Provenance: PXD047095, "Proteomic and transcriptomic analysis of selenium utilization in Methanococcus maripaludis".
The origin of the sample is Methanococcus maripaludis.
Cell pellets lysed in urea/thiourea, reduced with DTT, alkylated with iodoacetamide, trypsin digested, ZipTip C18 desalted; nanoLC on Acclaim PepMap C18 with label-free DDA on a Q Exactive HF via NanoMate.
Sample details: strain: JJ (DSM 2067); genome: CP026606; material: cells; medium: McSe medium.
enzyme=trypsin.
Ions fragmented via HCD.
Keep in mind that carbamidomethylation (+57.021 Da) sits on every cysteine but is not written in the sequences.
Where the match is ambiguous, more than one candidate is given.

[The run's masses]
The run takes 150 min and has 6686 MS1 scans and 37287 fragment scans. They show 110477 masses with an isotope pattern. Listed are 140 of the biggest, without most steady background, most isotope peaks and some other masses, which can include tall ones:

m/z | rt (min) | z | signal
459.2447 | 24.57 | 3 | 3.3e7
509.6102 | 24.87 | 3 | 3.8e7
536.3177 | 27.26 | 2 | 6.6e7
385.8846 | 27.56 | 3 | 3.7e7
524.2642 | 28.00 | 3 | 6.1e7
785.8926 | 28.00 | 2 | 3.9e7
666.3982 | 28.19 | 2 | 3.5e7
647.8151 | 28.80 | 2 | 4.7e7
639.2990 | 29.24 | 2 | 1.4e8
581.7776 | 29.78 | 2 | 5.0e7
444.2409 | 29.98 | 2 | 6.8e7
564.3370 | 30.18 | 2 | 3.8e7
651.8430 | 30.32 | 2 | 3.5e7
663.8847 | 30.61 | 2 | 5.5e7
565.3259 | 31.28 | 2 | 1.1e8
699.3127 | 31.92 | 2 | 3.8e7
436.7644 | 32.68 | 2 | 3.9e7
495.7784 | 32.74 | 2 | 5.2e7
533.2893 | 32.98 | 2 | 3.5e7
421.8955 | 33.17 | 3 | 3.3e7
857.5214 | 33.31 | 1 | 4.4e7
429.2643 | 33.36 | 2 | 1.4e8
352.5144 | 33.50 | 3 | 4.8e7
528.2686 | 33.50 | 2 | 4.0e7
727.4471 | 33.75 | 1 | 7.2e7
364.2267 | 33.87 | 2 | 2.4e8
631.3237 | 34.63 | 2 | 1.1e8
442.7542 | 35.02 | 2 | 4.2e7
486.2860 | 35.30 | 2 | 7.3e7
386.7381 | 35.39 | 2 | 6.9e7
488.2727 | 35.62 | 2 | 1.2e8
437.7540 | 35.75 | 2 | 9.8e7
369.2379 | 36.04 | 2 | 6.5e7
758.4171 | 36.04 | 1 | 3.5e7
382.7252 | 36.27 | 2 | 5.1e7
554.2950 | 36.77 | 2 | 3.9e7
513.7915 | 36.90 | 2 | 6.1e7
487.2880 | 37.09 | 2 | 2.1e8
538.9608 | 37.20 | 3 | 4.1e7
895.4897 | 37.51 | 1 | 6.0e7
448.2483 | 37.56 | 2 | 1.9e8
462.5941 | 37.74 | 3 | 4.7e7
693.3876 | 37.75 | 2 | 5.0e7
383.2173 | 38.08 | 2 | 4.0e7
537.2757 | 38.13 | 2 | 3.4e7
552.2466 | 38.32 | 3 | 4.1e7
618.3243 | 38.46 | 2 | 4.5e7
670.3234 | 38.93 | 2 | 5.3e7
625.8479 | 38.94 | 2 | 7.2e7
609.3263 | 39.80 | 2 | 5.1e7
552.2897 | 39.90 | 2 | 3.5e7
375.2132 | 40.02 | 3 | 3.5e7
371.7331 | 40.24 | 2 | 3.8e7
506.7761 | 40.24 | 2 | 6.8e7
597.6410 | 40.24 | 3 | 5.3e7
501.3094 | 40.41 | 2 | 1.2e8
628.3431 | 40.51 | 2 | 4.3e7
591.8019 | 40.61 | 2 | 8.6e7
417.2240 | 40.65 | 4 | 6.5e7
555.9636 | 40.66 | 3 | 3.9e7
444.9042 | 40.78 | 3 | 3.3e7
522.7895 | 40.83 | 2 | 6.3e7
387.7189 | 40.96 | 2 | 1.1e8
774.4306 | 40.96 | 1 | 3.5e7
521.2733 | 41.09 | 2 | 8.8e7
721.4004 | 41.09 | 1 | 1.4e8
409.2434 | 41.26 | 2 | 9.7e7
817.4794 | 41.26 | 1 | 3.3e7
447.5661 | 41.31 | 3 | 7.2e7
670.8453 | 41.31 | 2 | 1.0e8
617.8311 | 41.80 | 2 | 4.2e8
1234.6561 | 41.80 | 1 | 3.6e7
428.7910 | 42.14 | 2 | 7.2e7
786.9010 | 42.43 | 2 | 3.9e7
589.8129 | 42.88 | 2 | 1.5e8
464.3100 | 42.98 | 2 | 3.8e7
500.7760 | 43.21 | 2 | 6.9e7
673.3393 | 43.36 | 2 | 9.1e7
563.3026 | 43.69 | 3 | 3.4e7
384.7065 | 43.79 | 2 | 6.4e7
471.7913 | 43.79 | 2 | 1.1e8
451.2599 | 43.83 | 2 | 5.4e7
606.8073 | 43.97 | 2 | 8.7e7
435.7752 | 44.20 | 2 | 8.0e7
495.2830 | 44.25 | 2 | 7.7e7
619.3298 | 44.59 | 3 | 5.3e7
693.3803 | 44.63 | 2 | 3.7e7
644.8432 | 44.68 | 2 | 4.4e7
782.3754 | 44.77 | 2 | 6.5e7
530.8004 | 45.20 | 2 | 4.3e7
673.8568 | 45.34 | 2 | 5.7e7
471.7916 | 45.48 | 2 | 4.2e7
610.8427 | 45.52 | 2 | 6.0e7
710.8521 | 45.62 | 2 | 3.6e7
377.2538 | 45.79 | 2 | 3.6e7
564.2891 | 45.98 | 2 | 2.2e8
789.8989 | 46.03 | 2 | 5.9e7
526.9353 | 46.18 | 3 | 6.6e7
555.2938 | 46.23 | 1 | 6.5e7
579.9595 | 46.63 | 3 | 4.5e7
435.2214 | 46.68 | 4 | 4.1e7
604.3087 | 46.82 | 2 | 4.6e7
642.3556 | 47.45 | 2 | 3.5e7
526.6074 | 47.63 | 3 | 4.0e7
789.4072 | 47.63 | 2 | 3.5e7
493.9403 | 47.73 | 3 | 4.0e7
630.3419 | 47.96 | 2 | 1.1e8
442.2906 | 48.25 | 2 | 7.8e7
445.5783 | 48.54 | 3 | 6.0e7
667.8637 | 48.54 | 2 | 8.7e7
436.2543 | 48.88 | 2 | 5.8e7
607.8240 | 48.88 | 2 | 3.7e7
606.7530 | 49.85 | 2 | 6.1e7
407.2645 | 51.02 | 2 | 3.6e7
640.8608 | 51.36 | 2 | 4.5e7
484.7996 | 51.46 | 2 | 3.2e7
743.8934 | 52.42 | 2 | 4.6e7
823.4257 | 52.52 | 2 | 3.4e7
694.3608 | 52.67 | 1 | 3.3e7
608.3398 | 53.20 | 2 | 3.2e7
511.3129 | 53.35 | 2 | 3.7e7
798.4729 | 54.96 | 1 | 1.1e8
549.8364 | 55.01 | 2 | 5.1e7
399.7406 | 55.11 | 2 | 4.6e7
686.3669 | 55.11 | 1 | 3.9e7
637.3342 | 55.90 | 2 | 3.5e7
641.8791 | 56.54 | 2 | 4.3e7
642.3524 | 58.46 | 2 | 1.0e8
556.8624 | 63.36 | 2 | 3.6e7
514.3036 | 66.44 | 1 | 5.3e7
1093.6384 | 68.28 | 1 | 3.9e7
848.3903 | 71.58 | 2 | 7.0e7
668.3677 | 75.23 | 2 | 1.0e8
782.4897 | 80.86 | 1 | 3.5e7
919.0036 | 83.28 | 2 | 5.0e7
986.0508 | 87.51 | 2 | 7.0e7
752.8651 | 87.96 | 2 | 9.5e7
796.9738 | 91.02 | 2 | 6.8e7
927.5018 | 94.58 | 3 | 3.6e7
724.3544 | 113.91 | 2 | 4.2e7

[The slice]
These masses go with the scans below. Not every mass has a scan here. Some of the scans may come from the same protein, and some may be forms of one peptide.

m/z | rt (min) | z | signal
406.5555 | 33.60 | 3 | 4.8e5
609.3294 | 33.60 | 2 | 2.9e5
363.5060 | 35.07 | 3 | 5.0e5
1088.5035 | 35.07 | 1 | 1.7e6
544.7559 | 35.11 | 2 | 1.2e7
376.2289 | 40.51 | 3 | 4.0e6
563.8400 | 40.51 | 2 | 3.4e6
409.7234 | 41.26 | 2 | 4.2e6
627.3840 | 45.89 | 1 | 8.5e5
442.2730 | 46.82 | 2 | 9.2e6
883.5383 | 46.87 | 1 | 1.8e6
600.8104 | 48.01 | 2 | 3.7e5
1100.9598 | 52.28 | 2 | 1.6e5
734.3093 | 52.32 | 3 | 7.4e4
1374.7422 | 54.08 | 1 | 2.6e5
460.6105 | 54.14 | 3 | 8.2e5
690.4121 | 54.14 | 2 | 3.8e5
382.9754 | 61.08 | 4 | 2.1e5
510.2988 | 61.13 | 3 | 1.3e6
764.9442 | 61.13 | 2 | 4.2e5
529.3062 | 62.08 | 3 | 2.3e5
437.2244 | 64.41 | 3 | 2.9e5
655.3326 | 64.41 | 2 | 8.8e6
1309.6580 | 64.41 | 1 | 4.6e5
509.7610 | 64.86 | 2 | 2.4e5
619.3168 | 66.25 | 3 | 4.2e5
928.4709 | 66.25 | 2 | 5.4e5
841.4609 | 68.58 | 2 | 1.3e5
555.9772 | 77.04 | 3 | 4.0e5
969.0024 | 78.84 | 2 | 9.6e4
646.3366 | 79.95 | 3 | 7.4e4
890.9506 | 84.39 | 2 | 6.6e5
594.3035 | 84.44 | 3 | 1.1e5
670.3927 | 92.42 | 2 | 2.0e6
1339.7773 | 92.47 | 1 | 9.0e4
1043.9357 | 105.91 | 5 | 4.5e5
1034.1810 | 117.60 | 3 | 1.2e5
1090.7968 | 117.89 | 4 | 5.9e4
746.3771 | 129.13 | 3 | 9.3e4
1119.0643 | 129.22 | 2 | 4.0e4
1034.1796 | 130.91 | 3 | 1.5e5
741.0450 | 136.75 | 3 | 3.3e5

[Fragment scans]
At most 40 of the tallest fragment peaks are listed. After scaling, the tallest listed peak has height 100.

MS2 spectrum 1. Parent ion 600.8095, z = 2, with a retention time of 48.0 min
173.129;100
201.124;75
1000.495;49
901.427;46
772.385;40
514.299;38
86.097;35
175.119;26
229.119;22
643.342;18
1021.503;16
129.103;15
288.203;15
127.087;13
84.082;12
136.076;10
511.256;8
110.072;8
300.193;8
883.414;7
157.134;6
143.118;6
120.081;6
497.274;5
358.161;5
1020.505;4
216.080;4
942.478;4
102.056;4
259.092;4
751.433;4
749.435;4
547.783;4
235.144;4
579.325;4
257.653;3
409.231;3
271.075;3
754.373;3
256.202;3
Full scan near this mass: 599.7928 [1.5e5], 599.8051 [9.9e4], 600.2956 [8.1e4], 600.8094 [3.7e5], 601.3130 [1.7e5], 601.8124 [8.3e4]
Interpreted peaks: 175.119 -> y1, 288.203 -> y2, 514.299 -> y4, 643.342 -> y5, 772.385 -> y6, 901.427 -> y7, 1000.495 -> y8, 201.124 -> b2, 300.193 -> b3, 497.274 -> y4-NH3, 754.373 -> y6-H2O, 883.414 -> y7-H2O, 173.129 -> a2, 229.119 -> int. VE, 259.092 -> int. EE, 358.161 -> int. VEE, 86.097 -> Imm-L/I, 102.056 -> Imm-E
Shortlist:
  SIVEEEPELR 0.99

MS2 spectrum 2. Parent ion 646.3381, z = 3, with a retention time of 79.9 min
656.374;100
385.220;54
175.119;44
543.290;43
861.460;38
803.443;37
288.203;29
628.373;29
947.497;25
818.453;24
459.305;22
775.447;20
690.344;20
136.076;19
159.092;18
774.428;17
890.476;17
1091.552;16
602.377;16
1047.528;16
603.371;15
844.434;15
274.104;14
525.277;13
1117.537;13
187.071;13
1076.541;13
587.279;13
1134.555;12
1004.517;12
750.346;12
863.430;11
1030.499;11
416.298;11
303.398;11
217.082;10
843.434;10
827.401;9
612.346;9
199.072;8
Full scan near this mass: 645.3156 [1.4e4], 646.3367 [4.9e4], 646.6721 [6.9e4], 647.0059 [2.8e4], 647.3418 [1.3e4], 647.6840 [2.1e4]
Interpreted peaks: 175.119 -> y1, 288.203 -> y2, 459.305 -> y3, 774.428 -> y5, 861.460 -> y6, 1047.528 -> y8, 1134.555 -> y9, 385.220 -> b3, 543.290 -> b5, 656.374 -> b6, 803.443 -> b7, 890.476 -> b8, 947.497 -> b9, 1076.541 -> b10, 844.434 -> y6-NH3, 1030.499 -> y8-NH3, 1117.537 -> y9-NH3, 525.277 -> b5-H2O, 775.447 -> a7, 187.071 -> int. GE, 199.072 -> int. ES-H2O, 217.082 -> int. ES, 274.104 -> int. DGT, 159.092 -> Imm-W
Shortlist:
  RIDGTIFSGESEWK[Carbamyl]LR 0.80

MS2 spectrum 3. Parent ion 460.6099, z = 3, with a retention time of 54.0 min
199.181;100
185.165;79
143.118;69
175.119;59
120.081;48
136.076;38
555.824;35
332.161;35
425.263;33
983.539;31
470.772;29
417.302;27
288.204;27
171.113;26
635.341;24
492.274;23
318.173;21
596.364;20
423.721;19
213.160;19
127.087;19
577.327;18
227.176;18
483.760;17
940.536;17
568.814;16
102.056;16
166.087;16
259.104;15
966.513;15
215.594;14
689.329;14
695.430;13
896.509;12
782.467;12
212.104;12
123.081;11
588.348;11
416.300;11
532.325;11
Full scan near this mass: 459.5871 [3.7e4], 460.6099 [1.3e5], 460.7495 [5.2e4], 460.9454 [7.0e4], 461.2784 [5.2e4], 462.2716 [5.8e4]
Interpreted peaks: 175.119 -> y1, 288.204 -> y2, 425.263 -> y3, 596.364 -> y4, 695.430 -> y5, 782.467 -> y6, 896.509 -> y7, 983.539 -> y8, 492.274 -> y8++, 577.327 -> y10++, 227.176 -> b2, 966.513 -> y8-NH3, 483.760 -> y8-NH3++, 568.814 -> y10-NH3++, 199.181 -> a2
Shortlist:
  IIGISNSVK[Carbamyl]HIR 0.90

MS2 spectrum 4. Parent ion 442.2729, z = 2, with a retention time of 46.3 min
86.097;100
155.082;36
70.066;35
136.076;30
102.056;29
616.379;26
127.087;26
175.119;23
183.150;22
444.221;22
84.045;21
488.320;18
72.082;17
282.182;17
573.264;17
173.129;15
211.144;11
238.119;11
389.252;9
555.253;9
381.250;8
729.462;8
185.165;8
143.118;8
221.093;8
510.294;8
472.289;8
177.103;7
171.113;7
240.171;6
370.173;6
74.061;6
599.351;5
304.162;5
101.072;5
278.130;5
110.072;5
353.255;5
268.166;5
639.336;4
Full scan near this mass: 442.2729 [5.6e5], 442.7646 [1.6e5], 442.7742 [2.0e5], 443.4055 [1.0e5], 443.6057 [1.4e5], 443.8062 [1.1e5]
Interpreted peaks: 175.119 -> y1, 389.252 -> y3, 488.320 -> y4, 616.379 -> y5, 729.462 -> y6, 155.082 -> b2, 268.166 -> b3, 599.351 -> y5-NH3, 127.087 -> a2, 240.171 -> a3, 183.150 -> int. PI-CO, 211.144 -> int. PI, 70.066 -> Imm-P, 72.082 -> Imm-V, 74.061 -> Imm-T, 84.045 -> Imm-Q-NH3, 86.097 -> Imm-L/I, 101.072 -> Imm-Q
Shortlist:
  GPIQVLTR 0.99

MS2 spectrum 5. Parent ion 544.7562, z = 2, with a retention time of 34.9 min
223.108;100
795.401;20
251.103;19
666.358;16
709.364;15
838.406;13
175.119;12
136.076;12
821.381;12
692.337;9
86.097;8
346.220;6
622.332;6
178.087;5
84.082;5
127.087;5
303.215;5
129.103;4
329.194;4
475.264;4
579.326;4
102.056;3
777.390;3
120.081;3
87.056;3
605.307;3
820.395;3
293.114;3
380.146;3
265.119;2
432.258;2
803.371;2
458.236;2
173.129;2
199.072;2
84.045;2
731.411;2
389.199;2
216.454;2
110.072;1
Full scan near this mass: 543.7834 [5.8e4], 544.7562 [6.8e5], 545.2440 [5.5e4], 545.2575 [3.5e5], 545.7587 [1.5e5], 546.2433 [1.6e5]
Interpreted peaks: 175.119 -> y1, 346.220 -> y2, 475.264 -> y3, 622.332 -> y4, 709.364 -> y5, 838.406 -> y6, 251.103 -> b2, 380.146 -> b3, 329.194 -> y2-NH3, 458.236 -> y3-NH3, 605.307 -> y4-NH3, 692.337 -> y5-NH3, 820.395 -> y6-H2O, 821.381 -> y6-NH3, 223.108 -> a2, 265.119 -> int. YE-CO, 293.114 -> int. YE, 84.045 -> Imm-E-H2O, 102.056 -> Imm-E, 120.081 -> Imm-F, 136.076 -> Imm-Y
Shortlist:
  SYESFEK[Carbamyl]R 0.90

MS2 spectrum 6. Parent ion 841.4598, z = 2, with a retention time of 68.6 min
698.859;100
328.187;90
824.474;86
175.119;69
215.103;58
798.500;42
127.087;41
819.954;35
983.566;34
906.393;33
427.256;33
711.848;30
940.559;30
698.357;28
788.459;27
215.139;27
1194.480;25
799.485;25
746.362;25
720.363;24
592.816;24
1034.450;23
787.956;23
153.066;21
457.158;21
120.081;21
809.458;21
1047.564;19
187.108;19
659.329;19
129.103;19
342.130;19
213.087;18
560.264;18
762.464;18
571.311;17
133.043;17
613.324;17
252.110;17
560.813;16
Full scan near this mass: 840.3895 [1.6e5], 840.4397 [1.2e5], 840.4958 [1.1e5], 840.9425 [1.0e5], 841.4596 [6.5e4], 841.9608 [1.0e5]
Interpreted peaks: 175.119 -> y1, 1047.564 -> y9, 592.816 -> y10++, 215.103 -> b2, 328.187 -> b3, 427.256 -> b4, 983.566 -> y9-CH4SO, 560.813 -> y10-CH4SO++, 187.108 -> a2, 809.458 -> precursor-CH4SO++
Shortlist:
  DVLVAHGAAM[Oxidation]LLK[Carbamyl]ER 0.35

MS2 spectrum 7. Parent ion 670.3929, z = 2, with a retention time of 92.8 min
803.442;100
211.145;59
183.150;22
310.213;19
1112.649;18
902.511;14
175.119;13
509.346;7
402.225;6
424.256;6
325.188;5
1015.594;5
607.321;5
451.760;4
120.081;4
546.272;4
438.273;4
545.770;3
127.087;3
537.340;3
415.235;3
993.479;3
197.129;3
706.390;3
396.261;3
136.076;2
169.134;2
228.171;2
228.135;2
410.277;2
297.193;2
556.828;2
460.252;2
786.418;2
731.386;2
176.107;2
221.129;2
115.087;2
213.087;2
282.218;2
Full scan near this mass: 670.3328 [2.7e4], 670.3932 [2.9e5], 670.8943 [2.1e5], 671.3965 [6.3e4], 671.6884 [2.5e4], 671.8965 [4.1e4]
Interpreted peaks: 175.119 -> y1, 460.252 -> y4, 607.321 -> y5, 706.390 -> y6, 803.442 -> y7, 402.225 -> y7++, 902.511 -> y8, 451.760 -> y8++, 1015.594 -> y9, 1112.649 -> y10, 556.828 -> y10++, 228.135 -> b3, 325.188 -> b4, 438.273 -> b5, 537.340 -> b6, 786.418 -> y7-NH3, 297.193 -> a4, 410.277 -> a5, 509.346 -> a6, 169.134 -> int. VP-CO, 183.150 -> int. IP-CO, 197.129 -> int. VP, 211.145 -> int. IP, 310.213 -> int. PLV, 415.235 -> int. PVFA, 120.081 -> Imm-F
Shortlist:
  GGIPLVPVFAVDR 0.99

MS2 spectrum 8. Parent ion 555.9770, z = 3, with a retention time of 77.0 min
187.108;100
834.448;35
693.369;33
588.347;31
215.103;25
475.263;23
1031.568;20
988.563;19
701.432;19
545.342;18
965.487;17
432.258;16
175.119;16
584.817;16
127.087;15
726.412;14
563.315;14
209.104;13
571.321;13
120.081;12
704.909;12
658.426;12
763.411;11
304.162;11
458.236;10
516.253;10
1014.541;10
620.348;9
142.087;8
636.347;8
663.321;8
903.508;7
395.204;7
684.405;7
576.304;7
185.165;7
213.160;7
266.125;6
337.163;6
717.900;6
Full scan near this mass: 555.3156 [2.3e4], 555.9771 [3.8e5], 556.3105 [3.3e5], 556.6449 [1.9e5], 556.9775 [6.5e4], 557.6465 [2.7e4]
Interpreted peaks: 175.119 -> y1, 304.162 -> y2, 475.263 -> y3, 588.347 -> y4, 701.432 -> y5, 903.508 -> y7, 1031.568 -> y9, 584.817 -> y10++, 726.412 -> y13++, 215.103 -> b2, 763.411 -> b8, 834.448 -> b9, 965.487 -> b10, 458.236 -> y3-NH3, 571.321 -> y4-NH3, 684.405 -> y5-NH3, 1014.541 -> y9-NH3, 576.304 -> y10-NH3++, 717.900 -> y13-NH3++, 187.108 -> a2, 185.165 -> int. VL-CO, 209.104 -> int. AH, 213.160 -> int. VL, 266.125 -> int. AHG, 337.163 -> int. AHGA
Shortlist:
  DVLVAHGAAMLLK[Carbamyl]ER 0.90

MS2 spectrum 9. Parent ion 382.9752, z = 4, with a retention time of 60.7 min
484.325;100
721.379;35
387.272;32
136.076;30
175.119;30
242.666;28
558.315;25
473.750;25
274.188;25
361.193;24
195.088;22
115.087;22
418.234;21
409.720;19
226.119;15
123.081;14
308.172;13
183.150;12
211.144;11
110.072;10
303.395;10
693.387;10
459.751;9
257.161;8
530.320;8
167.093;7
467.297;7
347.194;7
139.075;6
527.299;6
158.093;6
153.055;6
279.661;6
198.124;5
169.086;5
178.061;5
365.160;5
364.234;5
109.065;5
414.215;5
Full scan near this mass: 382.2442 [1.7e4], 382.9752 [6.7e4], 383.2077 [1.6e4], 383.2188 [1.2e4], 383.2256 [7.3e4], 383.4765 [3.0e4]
Interpreted peaks: 175.119 -> y1, 274.188 -> y2, 387.272 -> y3, 484.325 -> y4, 242.666 -> y4++, 195.088 -> b2, 308.172 -> b3, 558.315 -> b5, 279.661 -> b5++, 721.379 -> b6, 361.193 -> b6++, 409.720 -> b7++, 473.750 -> b8++, 158.093 -> y1-NH3, 257.161 -> y2-NH3, 467.297 -> y4-NH3, 167.093 -> a2, 530.320 -> a5, 693.387 -> a6, 183.150 -> int. PL-CO, 198.124 -> int. PQ-CO, 211.144 -> int. PL, 226.119 -> int. PQ, 364.234 -> int. HLL, 414.215 -> int. LHY, 527.299 -> int. LLHY, 110.072 -> Imm-H, 136.076 -> Imm-Y
Shortlist:
  GHLLHYPQVPLVR 0.99

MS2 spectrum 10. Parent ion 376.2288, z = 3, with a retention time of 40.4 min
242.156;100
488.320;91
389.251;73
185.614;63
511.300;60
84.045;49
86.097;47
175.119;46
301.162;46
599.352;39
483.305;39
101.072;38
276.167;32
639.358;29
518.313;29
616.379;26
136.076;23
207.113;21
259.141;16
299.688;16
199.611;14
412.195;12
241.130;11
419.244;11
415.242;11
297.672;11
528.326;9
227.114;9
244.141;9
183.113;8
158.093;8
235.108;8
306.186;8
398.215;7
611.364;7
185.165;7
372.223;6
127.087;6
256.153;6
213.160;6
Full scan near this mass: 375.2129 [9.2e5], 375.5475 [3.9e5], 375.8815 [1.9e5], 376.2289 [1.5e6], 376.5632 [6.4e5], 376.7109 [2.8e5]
Against scan 4, the neutral mass is about 243.13 Da heavier. The peaks in common include scan 4's y1, y3, y4 and y5. Moved by the same mass: scan 4's b2 to 398.215 (b4 here), b3 to 511.300 (b5 here).
Interpreted peaks: 175.119 -> y1, 276.167 -> y2, 389.251 -> y3, 488.320 -> y4, 616.379 -> y5, 244.141 -> b2, 301.162 -> b3, 398.215 -> b4, 199.611 -> b4++, 511.300 -> b5, 256.153 -> b5++, 639.358 -> b6, 158.093 -> y1-NH3, 259.141 -> y2-NH3, 372.223 -> y3-NH3, 599.352 -> y5-NH3, 299.688 -> y5-H2O++, 227.114 -> b2-NH3, 483.305 -> a5, 611.364 -> a6, 185.165 -> int. VL-CO, 213.160 -> int. VL, 84.045 -> Imm-Q-NH3, 86.097 -> Imm-L/I, 101.072 -> Imm-Q
Shortlist:
  SRGPIQVLTR 0.99

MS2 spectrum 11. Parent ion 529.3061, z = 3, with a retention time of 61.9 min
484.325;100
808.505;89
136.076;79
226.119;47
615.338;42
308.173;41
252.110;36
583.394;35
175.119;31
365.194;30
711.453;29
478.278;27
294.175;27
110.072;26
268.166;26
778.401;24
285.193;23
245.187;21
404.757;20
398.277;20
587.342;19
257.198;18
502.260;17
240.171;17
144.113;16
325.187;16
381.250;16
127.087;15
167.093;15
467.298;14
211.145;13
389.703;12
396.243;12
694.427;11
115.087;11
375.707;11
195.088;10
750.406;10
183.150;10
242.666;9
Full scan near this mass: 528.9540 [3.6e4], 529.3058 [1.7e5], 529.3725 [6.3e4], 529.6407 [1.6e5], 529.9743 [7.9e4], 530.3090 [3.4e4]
Interpreted peaks: -
Shortlist: unidentified

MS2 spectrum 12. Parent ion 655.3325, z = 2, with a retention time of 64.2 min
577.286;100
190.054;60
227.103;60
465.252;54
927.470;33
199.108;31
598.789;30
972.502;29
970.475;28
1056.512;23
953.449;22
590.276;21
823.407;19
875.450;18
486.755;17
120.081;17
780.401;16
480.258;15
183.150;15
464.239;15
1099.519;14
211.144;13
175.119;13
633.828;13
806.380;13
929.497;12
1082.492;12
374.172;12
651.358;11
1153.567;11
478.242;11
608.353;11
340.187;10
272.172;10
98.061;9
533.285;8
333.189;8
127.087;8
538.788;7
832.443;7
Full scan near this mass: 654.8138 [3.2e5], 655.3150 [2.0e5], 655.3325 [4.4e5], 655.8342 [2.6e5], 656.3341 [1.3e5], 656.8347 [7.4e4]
Interpreted peaks: 175.119 -> y1, 333.189 -> y3, 480.258 -> y4, 651.358 -> y5, 823.407 -> y7, 970.475 -> y8, 1099.519 -> y9, 598.789 -> y10++, 211.144 -> b2, 340.187 -> b3, 806.380 -> y7-NH3, 953.449 -> y8-NH3, 1082.492 -> y9-NH3, 590.276 -> y10-NH3++, 183.150 -> a2, 374.172 -> int. PEF, 120.081 -> Imm-F
Shortlist:
  IPEFGDK[Carbamyl]FASR 0.85

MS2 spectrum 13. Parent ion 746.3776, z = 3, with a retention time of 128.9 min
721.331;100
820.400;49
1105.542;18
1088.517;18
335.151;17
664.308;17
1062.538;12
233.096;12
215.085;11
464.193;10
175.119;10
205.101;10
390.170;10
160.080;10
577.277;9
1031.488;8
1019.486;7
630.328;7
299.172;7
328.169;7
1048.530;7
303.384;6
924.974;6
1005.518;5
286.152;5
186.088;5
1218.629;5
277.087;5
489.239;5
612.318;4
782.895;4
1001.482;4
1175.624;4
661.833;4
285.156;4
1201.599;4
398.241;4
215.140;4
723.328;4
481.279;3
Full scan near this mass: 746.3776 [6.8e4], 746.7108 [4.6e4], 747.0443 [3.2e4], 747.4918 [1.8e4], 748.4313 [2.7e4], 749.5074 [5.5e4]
Interpreted peaks: 175.119 -> y1, 335.151 -> y2, 464.193 -> y3, 577.277 -> y4, 664.308 -> y5, 721.331 -> y6, 820.400 -> y7, 1048.530 -> y9, 1105.542 -> y10, 1218.629 -> y11, 233.096 -> b2, 630.328 -> b6, 1019.486 -> b9, 1031.488 -> y9-NH3, 1088.517 -> y10-NH3, 1201.599 -> y11-NH3, 215.085 -> b2-H2O, 328.169 -> b3-H2O, 612.318 -> b6-H2O, 1001.482 -> b9-H2O, 205.101 -> a2, 186.088 -> int. GQ, 215.140 -> int. TI, 277.087 -> int. EM[Oxidation], 285.156 -> int. GQV, 286.152 -> int. GGK[Carbamyl], 299.172 -> int. IGQ, 390.170 -> int. LEM[Oxidation], 398.241 -> int. IGQV, 489.239 -> int. VLEM[Oxidation]
Shortlist:
  MTIGQVLEM[Oxidation]IGGK[Carbamyl]VGSLECR 0.90

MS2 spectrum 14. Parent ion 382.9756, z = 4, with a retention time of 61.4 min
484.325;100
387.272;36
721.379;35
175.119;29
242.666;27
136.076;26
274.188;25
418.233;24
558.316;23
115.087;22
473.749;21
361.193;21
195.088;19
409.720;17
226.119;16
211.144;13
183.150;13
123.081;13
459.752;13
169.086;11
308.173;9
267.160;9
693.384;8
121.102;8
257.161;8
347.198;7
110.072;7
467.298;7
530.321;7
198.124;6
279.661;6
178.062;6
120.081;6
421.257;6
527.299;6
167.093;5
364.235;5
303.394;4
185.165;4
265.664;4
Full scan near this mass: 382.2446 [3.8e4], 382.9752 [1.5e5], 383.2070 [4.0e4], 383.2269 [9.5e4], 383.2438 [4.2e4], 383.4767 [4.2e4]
The same precursor as scan 9. Shared peaks include scan 9's b6++, b7++, b8++, y1, y2, y3, y4 and y4++.
Interpreted peaks: 175.119 -> y1, 274.188 -> y2, 387.272 -> y3, 484.325 -> y4, 242.666 -> y4++, 195.088 -> b2, 308.173 -> b3, 421.257 -> b4, 558.316 -> b5, 279.661 -> b5++, 721.379 -> b6, 361.193 -> b6++, 409.720 -> b7++, 473.749 -> b8++, 257.161 -> y2-NH3, 467.298 -> y4-NH3, 167.093 -> a2, 530.321 -> a5, 693.384 -> a6, 183.150 -> int. PL-CO, 198.124 -> int. PQ-CO, 211.144 -> int. PL, 226.119 -> int. PQ, 364.235 -> int. HLL, 527.299 -> int. LLHY, 110.072 -> Imm-H, 136.076 -> Imm-Y
Shortlist:
  GHLLHYPQVPLVR 0.99

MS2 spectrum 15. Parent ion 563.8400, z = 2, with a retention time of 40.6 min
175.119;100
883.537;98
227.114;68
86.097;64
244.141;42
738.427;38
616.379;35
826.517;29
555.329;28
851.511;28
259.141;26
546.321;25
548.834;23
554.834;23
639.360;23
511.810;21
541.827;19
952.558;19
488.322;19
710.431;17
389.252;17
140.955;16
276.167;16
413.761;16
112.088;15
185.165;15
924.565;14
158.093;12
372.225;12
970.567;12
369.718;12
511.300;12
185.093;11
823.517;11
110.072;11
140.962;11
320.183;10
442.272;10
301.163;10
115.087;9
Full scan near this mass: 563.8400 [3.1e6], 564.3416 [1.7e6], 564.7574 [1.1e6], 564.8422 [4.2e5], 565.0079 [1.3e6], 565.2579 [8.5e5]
Same neutral mass as scan 10, in a different charge state and at about the same time. The peaks in common include that scan's b3, b5, b6, y1, y2, y3, y4 and y5.
Interpreted peaks: 175.119 -> y1, 276.167 -> y2, 389.252 -> y3, 488.322 -> y4, 616.379 -> y5, 826.517 -> y7, 413.761 -> y7++, 883.537 -> y8, 442.272 -> y8++, 244.141 -> b2, 301.163 -> b3, 511.300 -> b5, 639.360 -> b6, 320.183 -> b6++, 738.427 -> b7, 369.718 -> b7++, 851.511 -> b8, 952.558 -> b9, 158.093 -> y1-NH3, 259.141 -> y2-NH3, 372.225 -> y3-NH3, 511.810 -> y9-NH3++, 227.114 -> b2-NH3, 710.431 -> a7, 823.517 -> a8, 924.565 -> a9, 554.834 -> precursor-H2O++, 555.329 -> precursor-NH3++, 86.097 -> Imm-L/I, 112.088 -> Imm-R-NH3
Shortlist:
  SRGPIQVLTR 0.99

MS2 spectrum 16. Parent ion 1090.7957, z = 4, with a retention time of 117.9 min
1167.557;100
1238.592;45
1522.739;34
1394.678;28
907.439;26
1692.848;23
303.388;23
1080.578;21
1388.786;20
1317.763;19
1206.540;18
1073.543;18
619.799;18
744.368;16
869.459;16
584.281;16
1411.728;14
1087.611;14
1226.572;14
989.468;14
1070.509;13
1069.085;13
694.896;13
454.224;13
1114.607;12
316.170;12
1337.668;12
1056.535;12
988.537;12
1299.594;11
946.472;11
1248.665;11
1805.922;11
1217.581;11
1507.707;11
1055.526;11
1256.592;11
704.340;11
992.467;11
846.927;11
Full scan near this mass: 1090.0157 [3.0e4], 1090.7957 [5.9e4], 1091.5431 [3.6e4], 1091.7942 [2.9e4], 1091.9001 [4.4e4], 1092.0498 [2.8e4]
Interpreted peaks: 907.439 -> y8, 454.224 -> y8++, 1070.509 -> y9, 1167.557 -> y10, 584.281 -> y10++, 1238.592 -> y11, 619.799 -> y11++, 1337.668 -> y12, 1394.678 -> y13, 1522.739 -> y15, 1692.848 -> y17, 846.927 -> y17++, 1805.922 -> y18, 1114.607 -> y22++, 316.170 -> b3
Shortlist:
  IAMYEDEITEENTHVEIDPLVILGIGAGVAPYPEHNSAPR 0.90

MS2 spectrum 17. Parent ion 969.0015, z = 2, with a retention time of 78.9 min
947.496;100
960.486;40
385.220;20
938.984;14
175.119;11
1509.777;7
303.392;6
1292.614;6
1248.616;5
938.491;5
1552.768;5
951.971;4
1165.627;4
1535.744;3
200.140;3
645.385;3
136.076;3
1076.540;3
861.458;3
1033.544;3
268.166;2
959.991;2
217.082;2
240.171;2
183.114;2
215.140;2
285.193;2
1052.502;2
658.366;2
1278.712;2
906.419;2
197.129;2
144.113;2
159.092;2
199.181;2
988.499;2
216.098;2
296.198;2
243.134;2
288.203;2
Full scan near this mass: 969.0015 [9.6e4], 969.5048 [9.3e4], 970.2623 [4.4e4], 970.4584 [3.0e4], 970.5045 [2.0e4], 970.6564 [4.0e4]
Interpreted peaks: 175.119 -> y1, 288.203 -> y2, 645.385 -> y4, 861.458 -> y6, 1552.768 -> y13, 385.220 -> b3, 947.496 -> b9, 1076.540 -> b10, 1292.614 -> b12, 1535.744 -> y13-NH3, 959.991 -> precursor-H2O++, 960.486 -> precursor-NH3++, 197.129 -> int. TI-H2O, 215.140 -> int. TI, 217.082 -> int. ES, 285.193 -> int. K[Carbamyl]L, 159.092 -> Imm-W
Shortlist:
  RIDGTIFSGESEWK[Carbamyl]LR 0.40

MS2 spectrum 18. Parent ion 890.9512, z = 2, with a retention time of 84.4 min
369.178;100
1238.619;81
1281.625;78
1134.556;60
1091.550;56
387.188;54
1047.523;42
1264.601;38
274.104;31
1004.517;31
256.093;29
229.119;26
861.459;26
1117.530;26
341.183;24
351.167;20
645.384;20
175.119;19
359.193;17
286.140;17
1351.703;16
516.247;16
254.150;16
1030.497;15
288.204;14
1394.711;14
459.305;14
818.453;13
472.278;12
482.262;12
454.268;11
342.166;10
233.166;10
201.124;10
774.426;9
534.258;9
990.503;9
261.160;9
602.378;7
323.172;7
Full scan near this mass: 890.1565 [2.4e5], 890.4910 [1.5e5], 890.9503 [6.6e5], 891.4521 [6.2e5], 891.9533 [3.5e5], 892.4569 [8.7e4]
Interpreted peaks: 175.119 -> y1, 288.204 -> y2, 459.305 -> y3, 645.384 -> y4, 774.426 -> y5, 861.459 -> y6, 990.503 -> y7, 1047.523 -> y8, 1134.556 -> y9, 1281.625 -> y10, 1394.711 -> y11, 229.119 -> b2, 286.140 -> b3, 387.188 -> b4, 1030.497 -> y8-NH3, 1117.530 -> y9-NH3, 1264.601 -> y10-NH3, 369.178 -> b4-H2O, 482.262 -> b5-H2O, 201.124 -> a2, 359.193 -> a4, 233.166 -> int. IF-CO, 256.093 -> int. DGT-H2O, 261.160 -> int. IF, 274.104 -> int. DGT
Shortlist:
  IDGTIFSGESEWK[Carbamyl]LR 0.90

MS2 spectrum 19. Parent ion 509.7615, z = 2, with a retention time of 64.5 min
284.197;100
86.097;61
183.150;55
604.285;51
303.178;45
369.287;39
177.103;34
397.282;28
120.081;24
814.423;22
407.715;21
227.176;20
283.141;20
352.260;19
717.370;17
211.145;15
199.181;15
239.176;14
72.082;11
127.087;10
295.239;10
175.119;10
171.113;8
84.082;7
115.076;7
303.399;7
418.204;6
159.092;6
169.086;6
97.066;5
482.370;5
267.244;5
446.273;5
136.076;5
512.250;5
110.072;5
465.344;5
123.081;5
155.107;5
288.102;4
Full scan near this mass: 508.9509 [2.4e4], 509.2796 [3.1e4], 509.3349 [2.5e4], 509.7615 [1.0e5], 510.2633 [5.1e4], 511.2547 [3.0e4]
Interpreted peaks: 175.119 -> y1, 303.178 -> y2, 418.204 -> y3, 604.285 -> y4, 717.370 -> y5, 814.423 -> y6, 407.715 -> y6++, 177.103 -> a2, 512.250 -> int. PIWD, 86.097 -> Imm-L/I, 120.081 -> Imm-F, 159.092 -> Imm-W
Shortlist:
  GFPIWDQR 0.99

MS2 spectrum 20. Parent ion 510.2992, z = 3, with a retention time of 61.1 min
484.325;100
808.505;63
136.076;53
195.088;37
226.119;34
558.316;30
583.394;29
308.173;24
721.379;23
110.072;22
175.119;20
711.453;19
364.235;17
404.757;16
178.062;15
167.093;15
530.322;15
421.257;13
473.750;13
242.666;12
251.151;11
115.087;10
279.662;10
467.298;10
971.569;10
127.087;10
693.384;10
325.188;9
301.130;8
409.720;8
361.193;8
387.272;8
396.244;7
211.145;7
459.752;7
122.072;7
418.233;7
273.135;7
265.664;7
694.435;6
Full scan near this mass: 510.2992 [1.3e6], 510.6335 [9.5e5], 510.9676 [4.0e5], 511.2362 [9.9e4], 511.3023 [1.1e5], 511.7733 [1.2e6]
Same neutral mass as scan 14, in a different charge state and at about the same time. Shared peaks include scan 14's b6, b6++, b7++, b8++, y1, y3, y4 and y4++.
Interpreted peaks: 175.119 -> y1, 387.272 -> y3, 484.325 -> y4, 242.666 -> y4++, 583.394 -> y5, 711.453 -> y6, 808.505 -> y7, 404.757 -> y7++, 971.569 -> y8, 195.088 -> b2, 308.173 -> b3, 421.257 -> b4, 558.316 -> b5, 279.662 -> b5++, 721.379 -> b6, 361.193 -> b6++, 409.720 -> b7++, 473.750 -> b8++, 467.298 -> y4-NH3, 396.244 -> y7-NH3++, 167.093 -> a2, 530.322 -> a5, 693.384 -> a6, 211.145 -> int. PL, 226.119 -> int. PQ, 251.151 -> int. HL, 273.135 -> int. HY-CO, 301.130 -> int. HY, 325.188 -> int. PQV, 364.235 -> int. HLL, 110.072 -> Imm-H, 136.076 -> Imm-Y
Shortlist:
  GHLLHYPQVPLVR 0.99

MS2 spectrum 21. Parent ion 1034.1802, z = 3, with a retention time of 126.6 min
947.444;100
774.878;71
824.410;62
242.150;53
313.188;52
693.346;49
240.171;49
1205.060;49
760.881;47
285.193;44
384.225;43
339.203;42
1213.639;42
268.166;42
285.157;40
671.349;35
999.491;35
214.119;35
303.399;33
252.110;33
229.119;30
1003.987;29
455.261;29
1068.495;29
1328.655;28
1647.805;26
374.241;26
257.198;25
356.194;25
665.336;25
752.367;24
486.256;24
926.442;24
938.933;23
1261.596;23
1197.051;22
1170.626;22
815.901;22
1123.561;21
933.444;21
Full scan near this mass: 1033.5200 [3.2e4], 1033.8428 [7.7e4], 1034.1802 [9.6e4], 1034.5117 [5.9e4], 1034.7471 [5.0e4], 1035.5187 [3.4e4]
Interpreted peaks: -
Shortlist: no peptide assigned

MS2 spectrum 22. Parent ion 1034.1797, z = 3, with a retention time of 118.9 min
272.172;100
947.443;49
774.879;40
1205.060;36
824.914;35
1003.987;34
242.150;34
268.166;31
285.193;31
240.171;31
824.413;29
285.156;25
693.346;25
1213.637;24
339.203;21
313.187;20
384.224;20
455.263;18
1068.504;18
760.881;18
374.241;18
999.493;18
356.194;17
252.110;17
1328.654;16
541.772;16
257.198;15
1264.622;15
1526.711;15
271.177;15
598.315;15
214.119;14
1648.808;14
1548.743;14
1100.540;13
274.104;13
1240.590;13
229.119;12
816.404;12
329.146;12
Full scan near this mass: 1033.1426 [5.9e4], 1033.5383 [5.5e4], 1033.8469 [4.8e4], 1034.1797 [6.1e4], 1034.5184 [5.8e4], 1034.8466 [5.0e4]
Interpreted peaks: -
Shortlist: unassigned

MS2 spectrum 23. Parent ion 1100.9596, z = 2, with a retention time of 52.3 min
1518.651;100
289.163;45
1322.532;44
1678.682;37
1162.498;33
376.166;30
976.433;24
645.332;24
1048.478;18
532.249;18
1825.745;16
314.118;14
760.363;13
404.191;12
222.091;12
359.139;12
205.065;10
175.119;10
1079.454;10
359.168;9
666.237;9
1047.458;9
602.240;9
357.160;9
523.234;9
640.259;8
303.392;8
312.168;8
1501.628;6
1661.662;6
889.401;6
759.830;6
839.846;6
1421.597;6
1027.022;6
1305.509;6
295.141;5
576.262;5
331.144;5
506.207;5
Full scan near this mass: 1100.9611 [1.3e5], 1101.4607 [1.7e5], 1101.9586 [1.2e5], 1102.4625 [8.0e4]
Interpreted peaks: 175.119 -> y1, 289.163 -> y2, 404.191 -> y3, 532.249 -> y4, 645.332 -> y5, 760.363 -> y6, 889.401 -> y7, 976.433 -> y8, 1162.498 -> y10, 1322.532 -> y11, 1421.597 -> y12, 1518.651 -> y13, 759.830 -> y13++, 1678.682 -> y14, 839.846 -> y14++, 1825.745 -> y15, 205.065 -> b2, 376.166 -> b3, 523.234 -> b4, 1305.509 -> y11-NH3, 1501.628 -> y13-NH3, 1661.662 -> y14-NH3, 312.168 -> b3-CH4SO, 359.139 -> b3-NH3, 506.207 -> b4-NH3, 666.237 -> b5-NH3, 357.160 -> int. CPV, 576.262 -> int. K[Carbamyl]FCP
Shortlist:
  GM[Oxidation]K[Carbamyl]FCPVCGESEDIQDNR 0.90

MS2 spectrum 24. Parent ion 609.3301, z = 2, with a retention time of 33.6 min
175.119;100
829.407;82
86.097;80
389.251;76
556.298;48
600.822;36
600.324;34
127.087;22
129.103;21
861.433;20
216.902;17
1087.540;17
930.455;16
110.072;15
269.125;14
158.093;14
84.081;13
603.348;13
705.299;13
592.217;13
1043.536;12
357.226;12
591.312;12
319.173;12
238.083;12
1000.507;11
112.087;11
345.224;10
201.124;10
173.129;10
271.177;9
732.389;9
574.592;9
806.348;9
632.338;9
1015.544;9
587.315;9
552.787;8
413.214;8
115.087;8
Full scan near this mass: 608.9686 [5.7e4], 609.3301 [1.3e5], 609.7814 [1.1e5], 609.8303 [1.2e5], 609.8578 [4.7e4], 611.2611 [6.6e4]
Interpreted peaks: 175.119 -> y1, 389.251 -> y3, 603.348 -> y5, 732.389 -> y6, 861.433 -> y7, 552.787 -> y9++, 201.124 -> b2, 357.226 -> b3, 829.407 -> b7, 930.455 -> b8, 1043.536 -> b9, 158.093 -> y1-NH3, 271.177 -> y2-NH3, 1000.507 -> y8-NH3, 1087.540 -> y9-NH3, 173.129 -> a2, 1015.544 -> a9, 600.324 -> precursor-H2O++, 600.822 -> precursor-NH3++, 86.097 -> Imm-L/I, 112.087 -> Imm-R-NH3
Shortlist:
  ISREEVDTLR 0.99

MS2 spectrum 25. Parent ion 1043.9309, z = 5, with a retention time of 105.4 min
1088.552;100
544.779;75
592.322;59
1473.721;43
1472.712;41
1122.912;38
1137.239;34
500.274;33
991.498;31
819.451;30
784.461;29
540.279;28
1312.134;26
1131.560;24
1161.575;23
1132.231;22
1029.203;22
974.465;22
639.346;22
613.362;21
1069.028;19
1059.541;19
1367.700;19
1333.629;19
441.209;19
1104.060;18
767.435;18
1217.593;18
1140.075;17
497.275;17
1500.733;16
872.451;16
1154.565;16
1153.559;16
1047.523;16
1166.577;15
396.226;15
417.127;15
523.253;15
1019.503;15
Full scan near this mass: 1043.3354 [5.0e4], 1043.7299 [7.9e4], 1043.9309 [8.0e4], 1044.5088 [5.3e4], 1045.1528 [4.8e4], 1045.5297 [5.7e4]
Interpreted peaks: -
Shortlist: none found

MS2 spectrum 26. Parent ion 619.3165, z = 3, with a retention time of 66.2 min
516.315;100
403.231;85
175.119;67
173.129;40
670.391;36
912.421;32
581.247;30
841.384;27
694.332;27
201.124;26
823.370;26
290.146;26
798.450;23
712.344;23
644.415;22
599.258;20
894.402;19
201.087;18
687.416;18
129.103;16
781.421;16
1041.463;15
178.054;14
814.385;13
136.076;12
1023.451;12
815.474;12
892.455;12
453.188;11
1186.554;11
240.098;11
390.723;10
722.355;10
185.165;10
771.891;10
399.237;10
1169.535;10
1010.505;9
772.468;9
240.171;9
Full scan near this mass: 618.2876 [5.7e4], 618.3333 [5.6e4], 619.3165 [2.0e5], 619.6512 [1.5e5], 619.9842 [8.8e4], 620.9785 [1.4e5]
Interpreted peaks: 175.119 -> y1, 290.146 -> y2, 403.231 -> y3, 516.315 -> y4, 687.416 -> y5, 815.474 -> y6, 599.258 -> b5, 712.344 -> b6, 841.384 -> b7, 912.421 -> b8, 1041.463 -> b9, 670.391 -> y5-NH3, 798.450 -> y6-NH3, 399.237 -> y6-H2O++, 453.188 -> b4-H2O, 581.247 -> b5-H2O, 694.332 -> b6-H2O, 823.370 -> b7-H2O, 1023.451 -> b9-H2O, 201.087 -> int. EA
Shortlist:
  EGFHQLEAEQK[Carbamyl]ILDR 0.90

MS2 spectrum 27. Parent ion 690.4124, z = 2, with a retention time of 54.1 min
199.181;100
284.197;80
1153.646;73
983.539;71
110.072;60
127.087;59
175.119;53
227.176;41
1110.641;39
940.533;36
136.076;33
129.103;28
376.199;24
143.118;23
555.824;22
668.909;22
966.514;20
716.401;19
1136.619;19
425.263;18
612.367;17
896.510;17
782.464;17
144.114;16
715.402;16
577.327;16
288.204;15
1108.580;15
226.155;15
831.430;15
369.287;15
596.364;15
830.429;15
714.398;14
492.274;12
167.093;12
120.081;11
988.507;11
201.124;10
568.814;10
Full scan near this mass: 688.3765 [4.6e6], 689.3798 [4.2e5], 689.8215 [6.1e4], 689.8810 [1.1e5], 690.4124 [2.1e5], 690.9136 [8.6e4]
Same neutral mass as scan 3, in a different charge state and at about the same time. Shared peaks include scan 3's y2, y3, y4, y6, y7, y8, y8++ and y10++.
Interpreted peaks: 175.119 -> y1, 288.204 -> y2, 425.263 -> y3, 596.364 -> y4, 782.464 -> y6, 896.510 -> y7, 983.539 -> y8, 492.274 -> y8++, 1153.646 -> y10, 577.327 -> y10++, 227.176 -> b2, 284.197 -> b3, 966.514 -> y8-NH3, 1136.619 -> y10-NH3, 568.814 -> y10-NH3++, 199.181 -> a2, 201.124 -> int. IS, 110.072 -> Imm-H
Shortlist:
  IIGISNSVK[Carbamyl]HIR 0.90

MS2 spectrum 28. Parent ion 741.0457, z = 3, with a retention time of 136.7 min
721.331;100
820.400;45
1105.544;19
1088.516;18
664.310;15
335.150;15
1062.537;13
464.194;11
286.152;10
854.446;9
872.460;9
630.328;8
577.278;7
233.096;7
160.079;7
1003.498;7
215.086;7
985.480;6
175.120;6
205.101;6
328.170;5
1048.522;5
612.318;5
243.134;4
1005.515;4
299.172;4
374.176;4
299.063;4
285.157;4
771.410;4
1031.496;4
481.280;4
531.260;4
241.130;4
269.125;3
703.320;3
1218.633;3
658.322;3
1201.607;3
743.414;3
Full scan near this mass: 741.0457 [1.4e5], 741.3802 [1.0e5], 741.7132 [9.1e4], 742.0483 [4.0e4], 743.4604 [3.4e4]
Against scan 13, the neutral mass is about 16.00 Da lighter. Shared peaks include scan 13's y3, y4, y5, y6, y7, y9, y10 and y11. Shifted by that mass: that scan's b9 to 1003.498.
Interpreted peaks: 175.120 -> y1, 335.150 -> y2, 464.194 -> y3, 577.278 -> y4, 664.310 -> y5, 721.331 -> y6, 820.400 -> y7, 1048.522 -> y9, 1105.544 -> y10, 1218.633 -> y11, 233.096 -> b2, 531.260 -> b5, 630.328 -> b6, 743.414 -> b7, 872.460 -> b8, 1003.498 -> b9, 703.320 -> y6-H2O, 1031.496 -> y9-NH3, 1088.516 -> y10-NH3, 1201.607 -> y11-NH3, 215.086 -> b2-H2O, 328.170 -> b3-H2O, 612.318 -> b6-H2O, 854.446 -> b8-H2O, 985.480 -> b9-H2O, 205.101 -> a2, 243.134 -> int. LE, 285.157 -> int. GQV, 286.152 -> int. GGK[Carbamyl], 299.172 -> int. IGQ, 374.176 -> int. LEM
Shortlist:
  MTIGQVLEMIGGK[Carbamyl]VGSLECR 0.90

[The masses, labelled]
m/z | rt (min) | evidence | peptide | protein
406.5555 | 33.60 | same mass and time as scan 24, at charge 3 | ISREEVDTLR | rnp2
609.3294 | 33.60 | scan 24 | ISREEVDTLR | rnp2
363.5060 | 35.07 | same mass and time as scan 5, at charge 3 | SYESFEK[Carbamyl]R | DNA-directed RNA polymerase subunit beta (A0A2L1CBX1)
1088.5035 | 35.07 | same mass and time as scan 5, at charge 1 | SYESFEK[Carbamyl]R | DNA-directed RNA polymerase subunit beta (A0A2L1CBX1)
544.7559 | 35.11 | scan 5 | SYESFEK[Carbamyl]R | DNA-directed RNA polymerase subunit beta (A0A2L1CBX1)
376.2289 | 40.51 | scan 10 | SRGPIQVLTR | DNA-directed RNA polymerase subunit beta (A0A2L1CBX1)
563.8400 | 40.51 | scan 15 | SRGPIQVLTR | DNA-directed RNA polymerase subunit beta (A0A2L1CBX1)
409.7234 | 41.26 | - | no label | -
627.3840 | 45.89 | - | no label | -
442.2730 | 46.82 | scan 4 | GPIQVLTR | DNA-directed RNA polymerase subunit beta (A0A2L1CBX1)
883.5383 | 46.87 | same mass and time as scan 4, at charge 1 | GPIQVLTR | DNA-directed RNA polymerase subunit beta (A0A2L1CBX1)
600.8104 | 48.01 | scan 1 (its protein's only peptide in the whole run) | SIVEEEPELR | Antitoxin component of RelBE/YafQ-DinJ toxin-antitoxin module (A0A2L1CAA3) (rests on one peptide)
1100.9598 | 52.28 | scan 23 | GM[Oxidation]K[Carbamyl]FCPVCGESEDIQDNR | DNA-directed RNA polymerase subunit beta (A0A2L1CBX1)
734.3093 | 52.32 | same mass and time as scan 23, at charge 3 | GM[Oxidation]K[Carbamyl]FCPVCGESEDIQDNR | DNA-directed RNA polymerase subunit beta (A0A2L1CBX1)
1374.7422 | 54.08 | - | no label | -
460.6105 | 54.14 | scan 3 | IIGISNSVK[Carbamyl]HIR | rnp2
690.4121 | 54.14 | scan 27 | IIGISNSVK[Carbamyl]HIR | rnp2
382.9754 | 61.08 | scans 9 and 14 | GHLLHYPQVPLVR | DNA-directed RNA polymerase subunit beta (A0A2L1CBX1)
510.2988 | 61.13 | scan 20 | GHLLHYPQVPLVR | DNA-directed RNA polymerase subunit beta (A0A2L1CBX1)
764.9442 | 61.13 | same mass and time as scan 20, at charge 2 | GHLLHYPQVPLVR | DNA-directed RNA polymerase subunit beta (A0A2L1CBX1)
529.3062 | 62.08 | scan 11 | no label | -
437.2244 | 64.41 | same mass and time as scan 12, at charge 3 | IPEFGDK[Carbamyl]FASR | DNA-directed RNA polymerase subunit beta (A0A2L1CBX1)
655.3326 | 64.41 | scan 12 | IPEFGDK[Carbamyl]FASR | DNA-directed RNA polymerase subunit beta (A0A2L1CBX1)
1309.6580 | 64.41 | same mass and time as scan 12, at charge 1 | IPEFGDK[Carbamyl]FASR | DNA-directed RNA polymerase subunit beta (A0A2L1CBX1)
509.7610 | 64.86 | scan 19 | GFPIWDQR | Methanogenesis marker protein 6 (A0A2L1CA02)
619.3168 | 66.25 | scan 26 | EGFHQLEAEQK[Carbamyl]ILDR | Methanogenesis marker protein 6 (A0A2L1CA02)
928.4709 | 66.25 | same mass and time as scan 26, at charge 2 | EGFHQLEAEQK[Carbamyl]ILDR | Methanogenesis marker protein 6 (A0A2L1CA02)
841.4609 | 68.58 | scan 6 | DVLVAHGAAM[Oxidation]LLK[Carbamyl]ER (only a guess) | DNA-directed RNA polymerase subunit beta (A0A2L1CBX1), if the peptide is right
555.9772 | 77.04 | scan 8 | DVLVAHGAAMLLK[Carbamyl]ER | DNA-directed RNA polymerase subunit beta (A0A2L1CBX1)
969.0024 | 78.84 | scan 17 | RIDGTIFSGESEWK[Carbamyl]LR (only a guess) | DNA-directed RNA polymerase subunit beta (A0A2L1CBX1), if the peptide is right
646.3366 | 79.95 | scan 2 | RIDGTIFSGESEWK[Carbamyl]LR (uncertain) | DNA-directed RNA polymerase subunit beta (A0A2L1CBX1), if the peptide is right
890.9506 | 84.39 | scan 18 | IDGTIFSGESEWK[Carbamyl]LR | DNA-directed RNA polymerase subunit beta (A0A2L1CBX1)
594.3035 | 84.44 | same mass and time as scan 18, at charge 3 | IDGTIFSGESEWK[Carbamyl]LR | DNA-directed RNA polymerase subunit beta (A0A2L1CBX1)
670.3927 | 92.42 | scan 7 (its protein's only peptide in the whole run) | GGIPLVPVFAVDR | Putative mRNA 3-end processing factor (A0A8T4CK48) (rests on one peptide)
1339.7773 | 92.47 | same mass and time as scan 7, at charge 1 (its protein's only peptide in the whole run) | GGIPLVPVFAVDR | Putative mRNA 3-end processing factor (A0A8T4CK48) (rests on one peptide)
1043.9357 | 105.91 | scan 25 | no label | -
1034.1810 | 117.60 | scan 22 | no label | -
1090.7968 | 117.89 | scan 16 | IAMYEDEITEENTHVEIDPLVILGIGAGVAPYPEHNSAPR | DNA-directed RNA polymerase subunit beta (A0A2L1CBX1)
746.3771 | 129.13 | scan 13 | MTIGQVLEM[Oxidation]IGGK[Carbamyl]VGSLECR | DNA-directed RNA polymerase subunit beta (A0A2L1CBX1)
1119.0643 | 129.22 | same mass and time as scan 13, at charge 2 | MTIGQVLEM[Oxidation]IGGK[Carbamyl]VGSLECR | DNA-directed RNA polymerase subunit beta (A0A2L1CBX1)
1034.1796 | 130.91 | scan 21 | no label | -
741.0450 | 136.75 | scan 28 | MTIGQVLEMIGGK[Carbamyl]VGSLECR | DNA-directed RNA polymerase subunit beta (A0A2L1CBX1)

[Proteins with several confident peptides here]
- Scans 3, 24 and 27: 2 peptides of Ribonuclease P protein component 2 (rnp2, P60780). These scans cover residues 67-76 and 94-105 of its 130 residues.
- Scans 4, 5, 8, 9, 10, 12, 13, 14, 15, 16, 18, 20, 23 and 28: 10 peptides of DNA-directed RNA polymerase subunit beta (rpoB_1, A0A2L1CBX1). These scans cover residues 111-150, 177-189, 242-249, 357-367, 405-424, 426-440, 491-500, 520-534 and 561-578 of its 611 residues. Scans 2, 6 and 17 may belong here too.
- Scans 19 and 26: 2 peptides of Methanogenesis marker protein 6 (MMJJ_07220, A0A2L1CA02). These scans cover residues 87-94 and 106-120 of its 166 residues.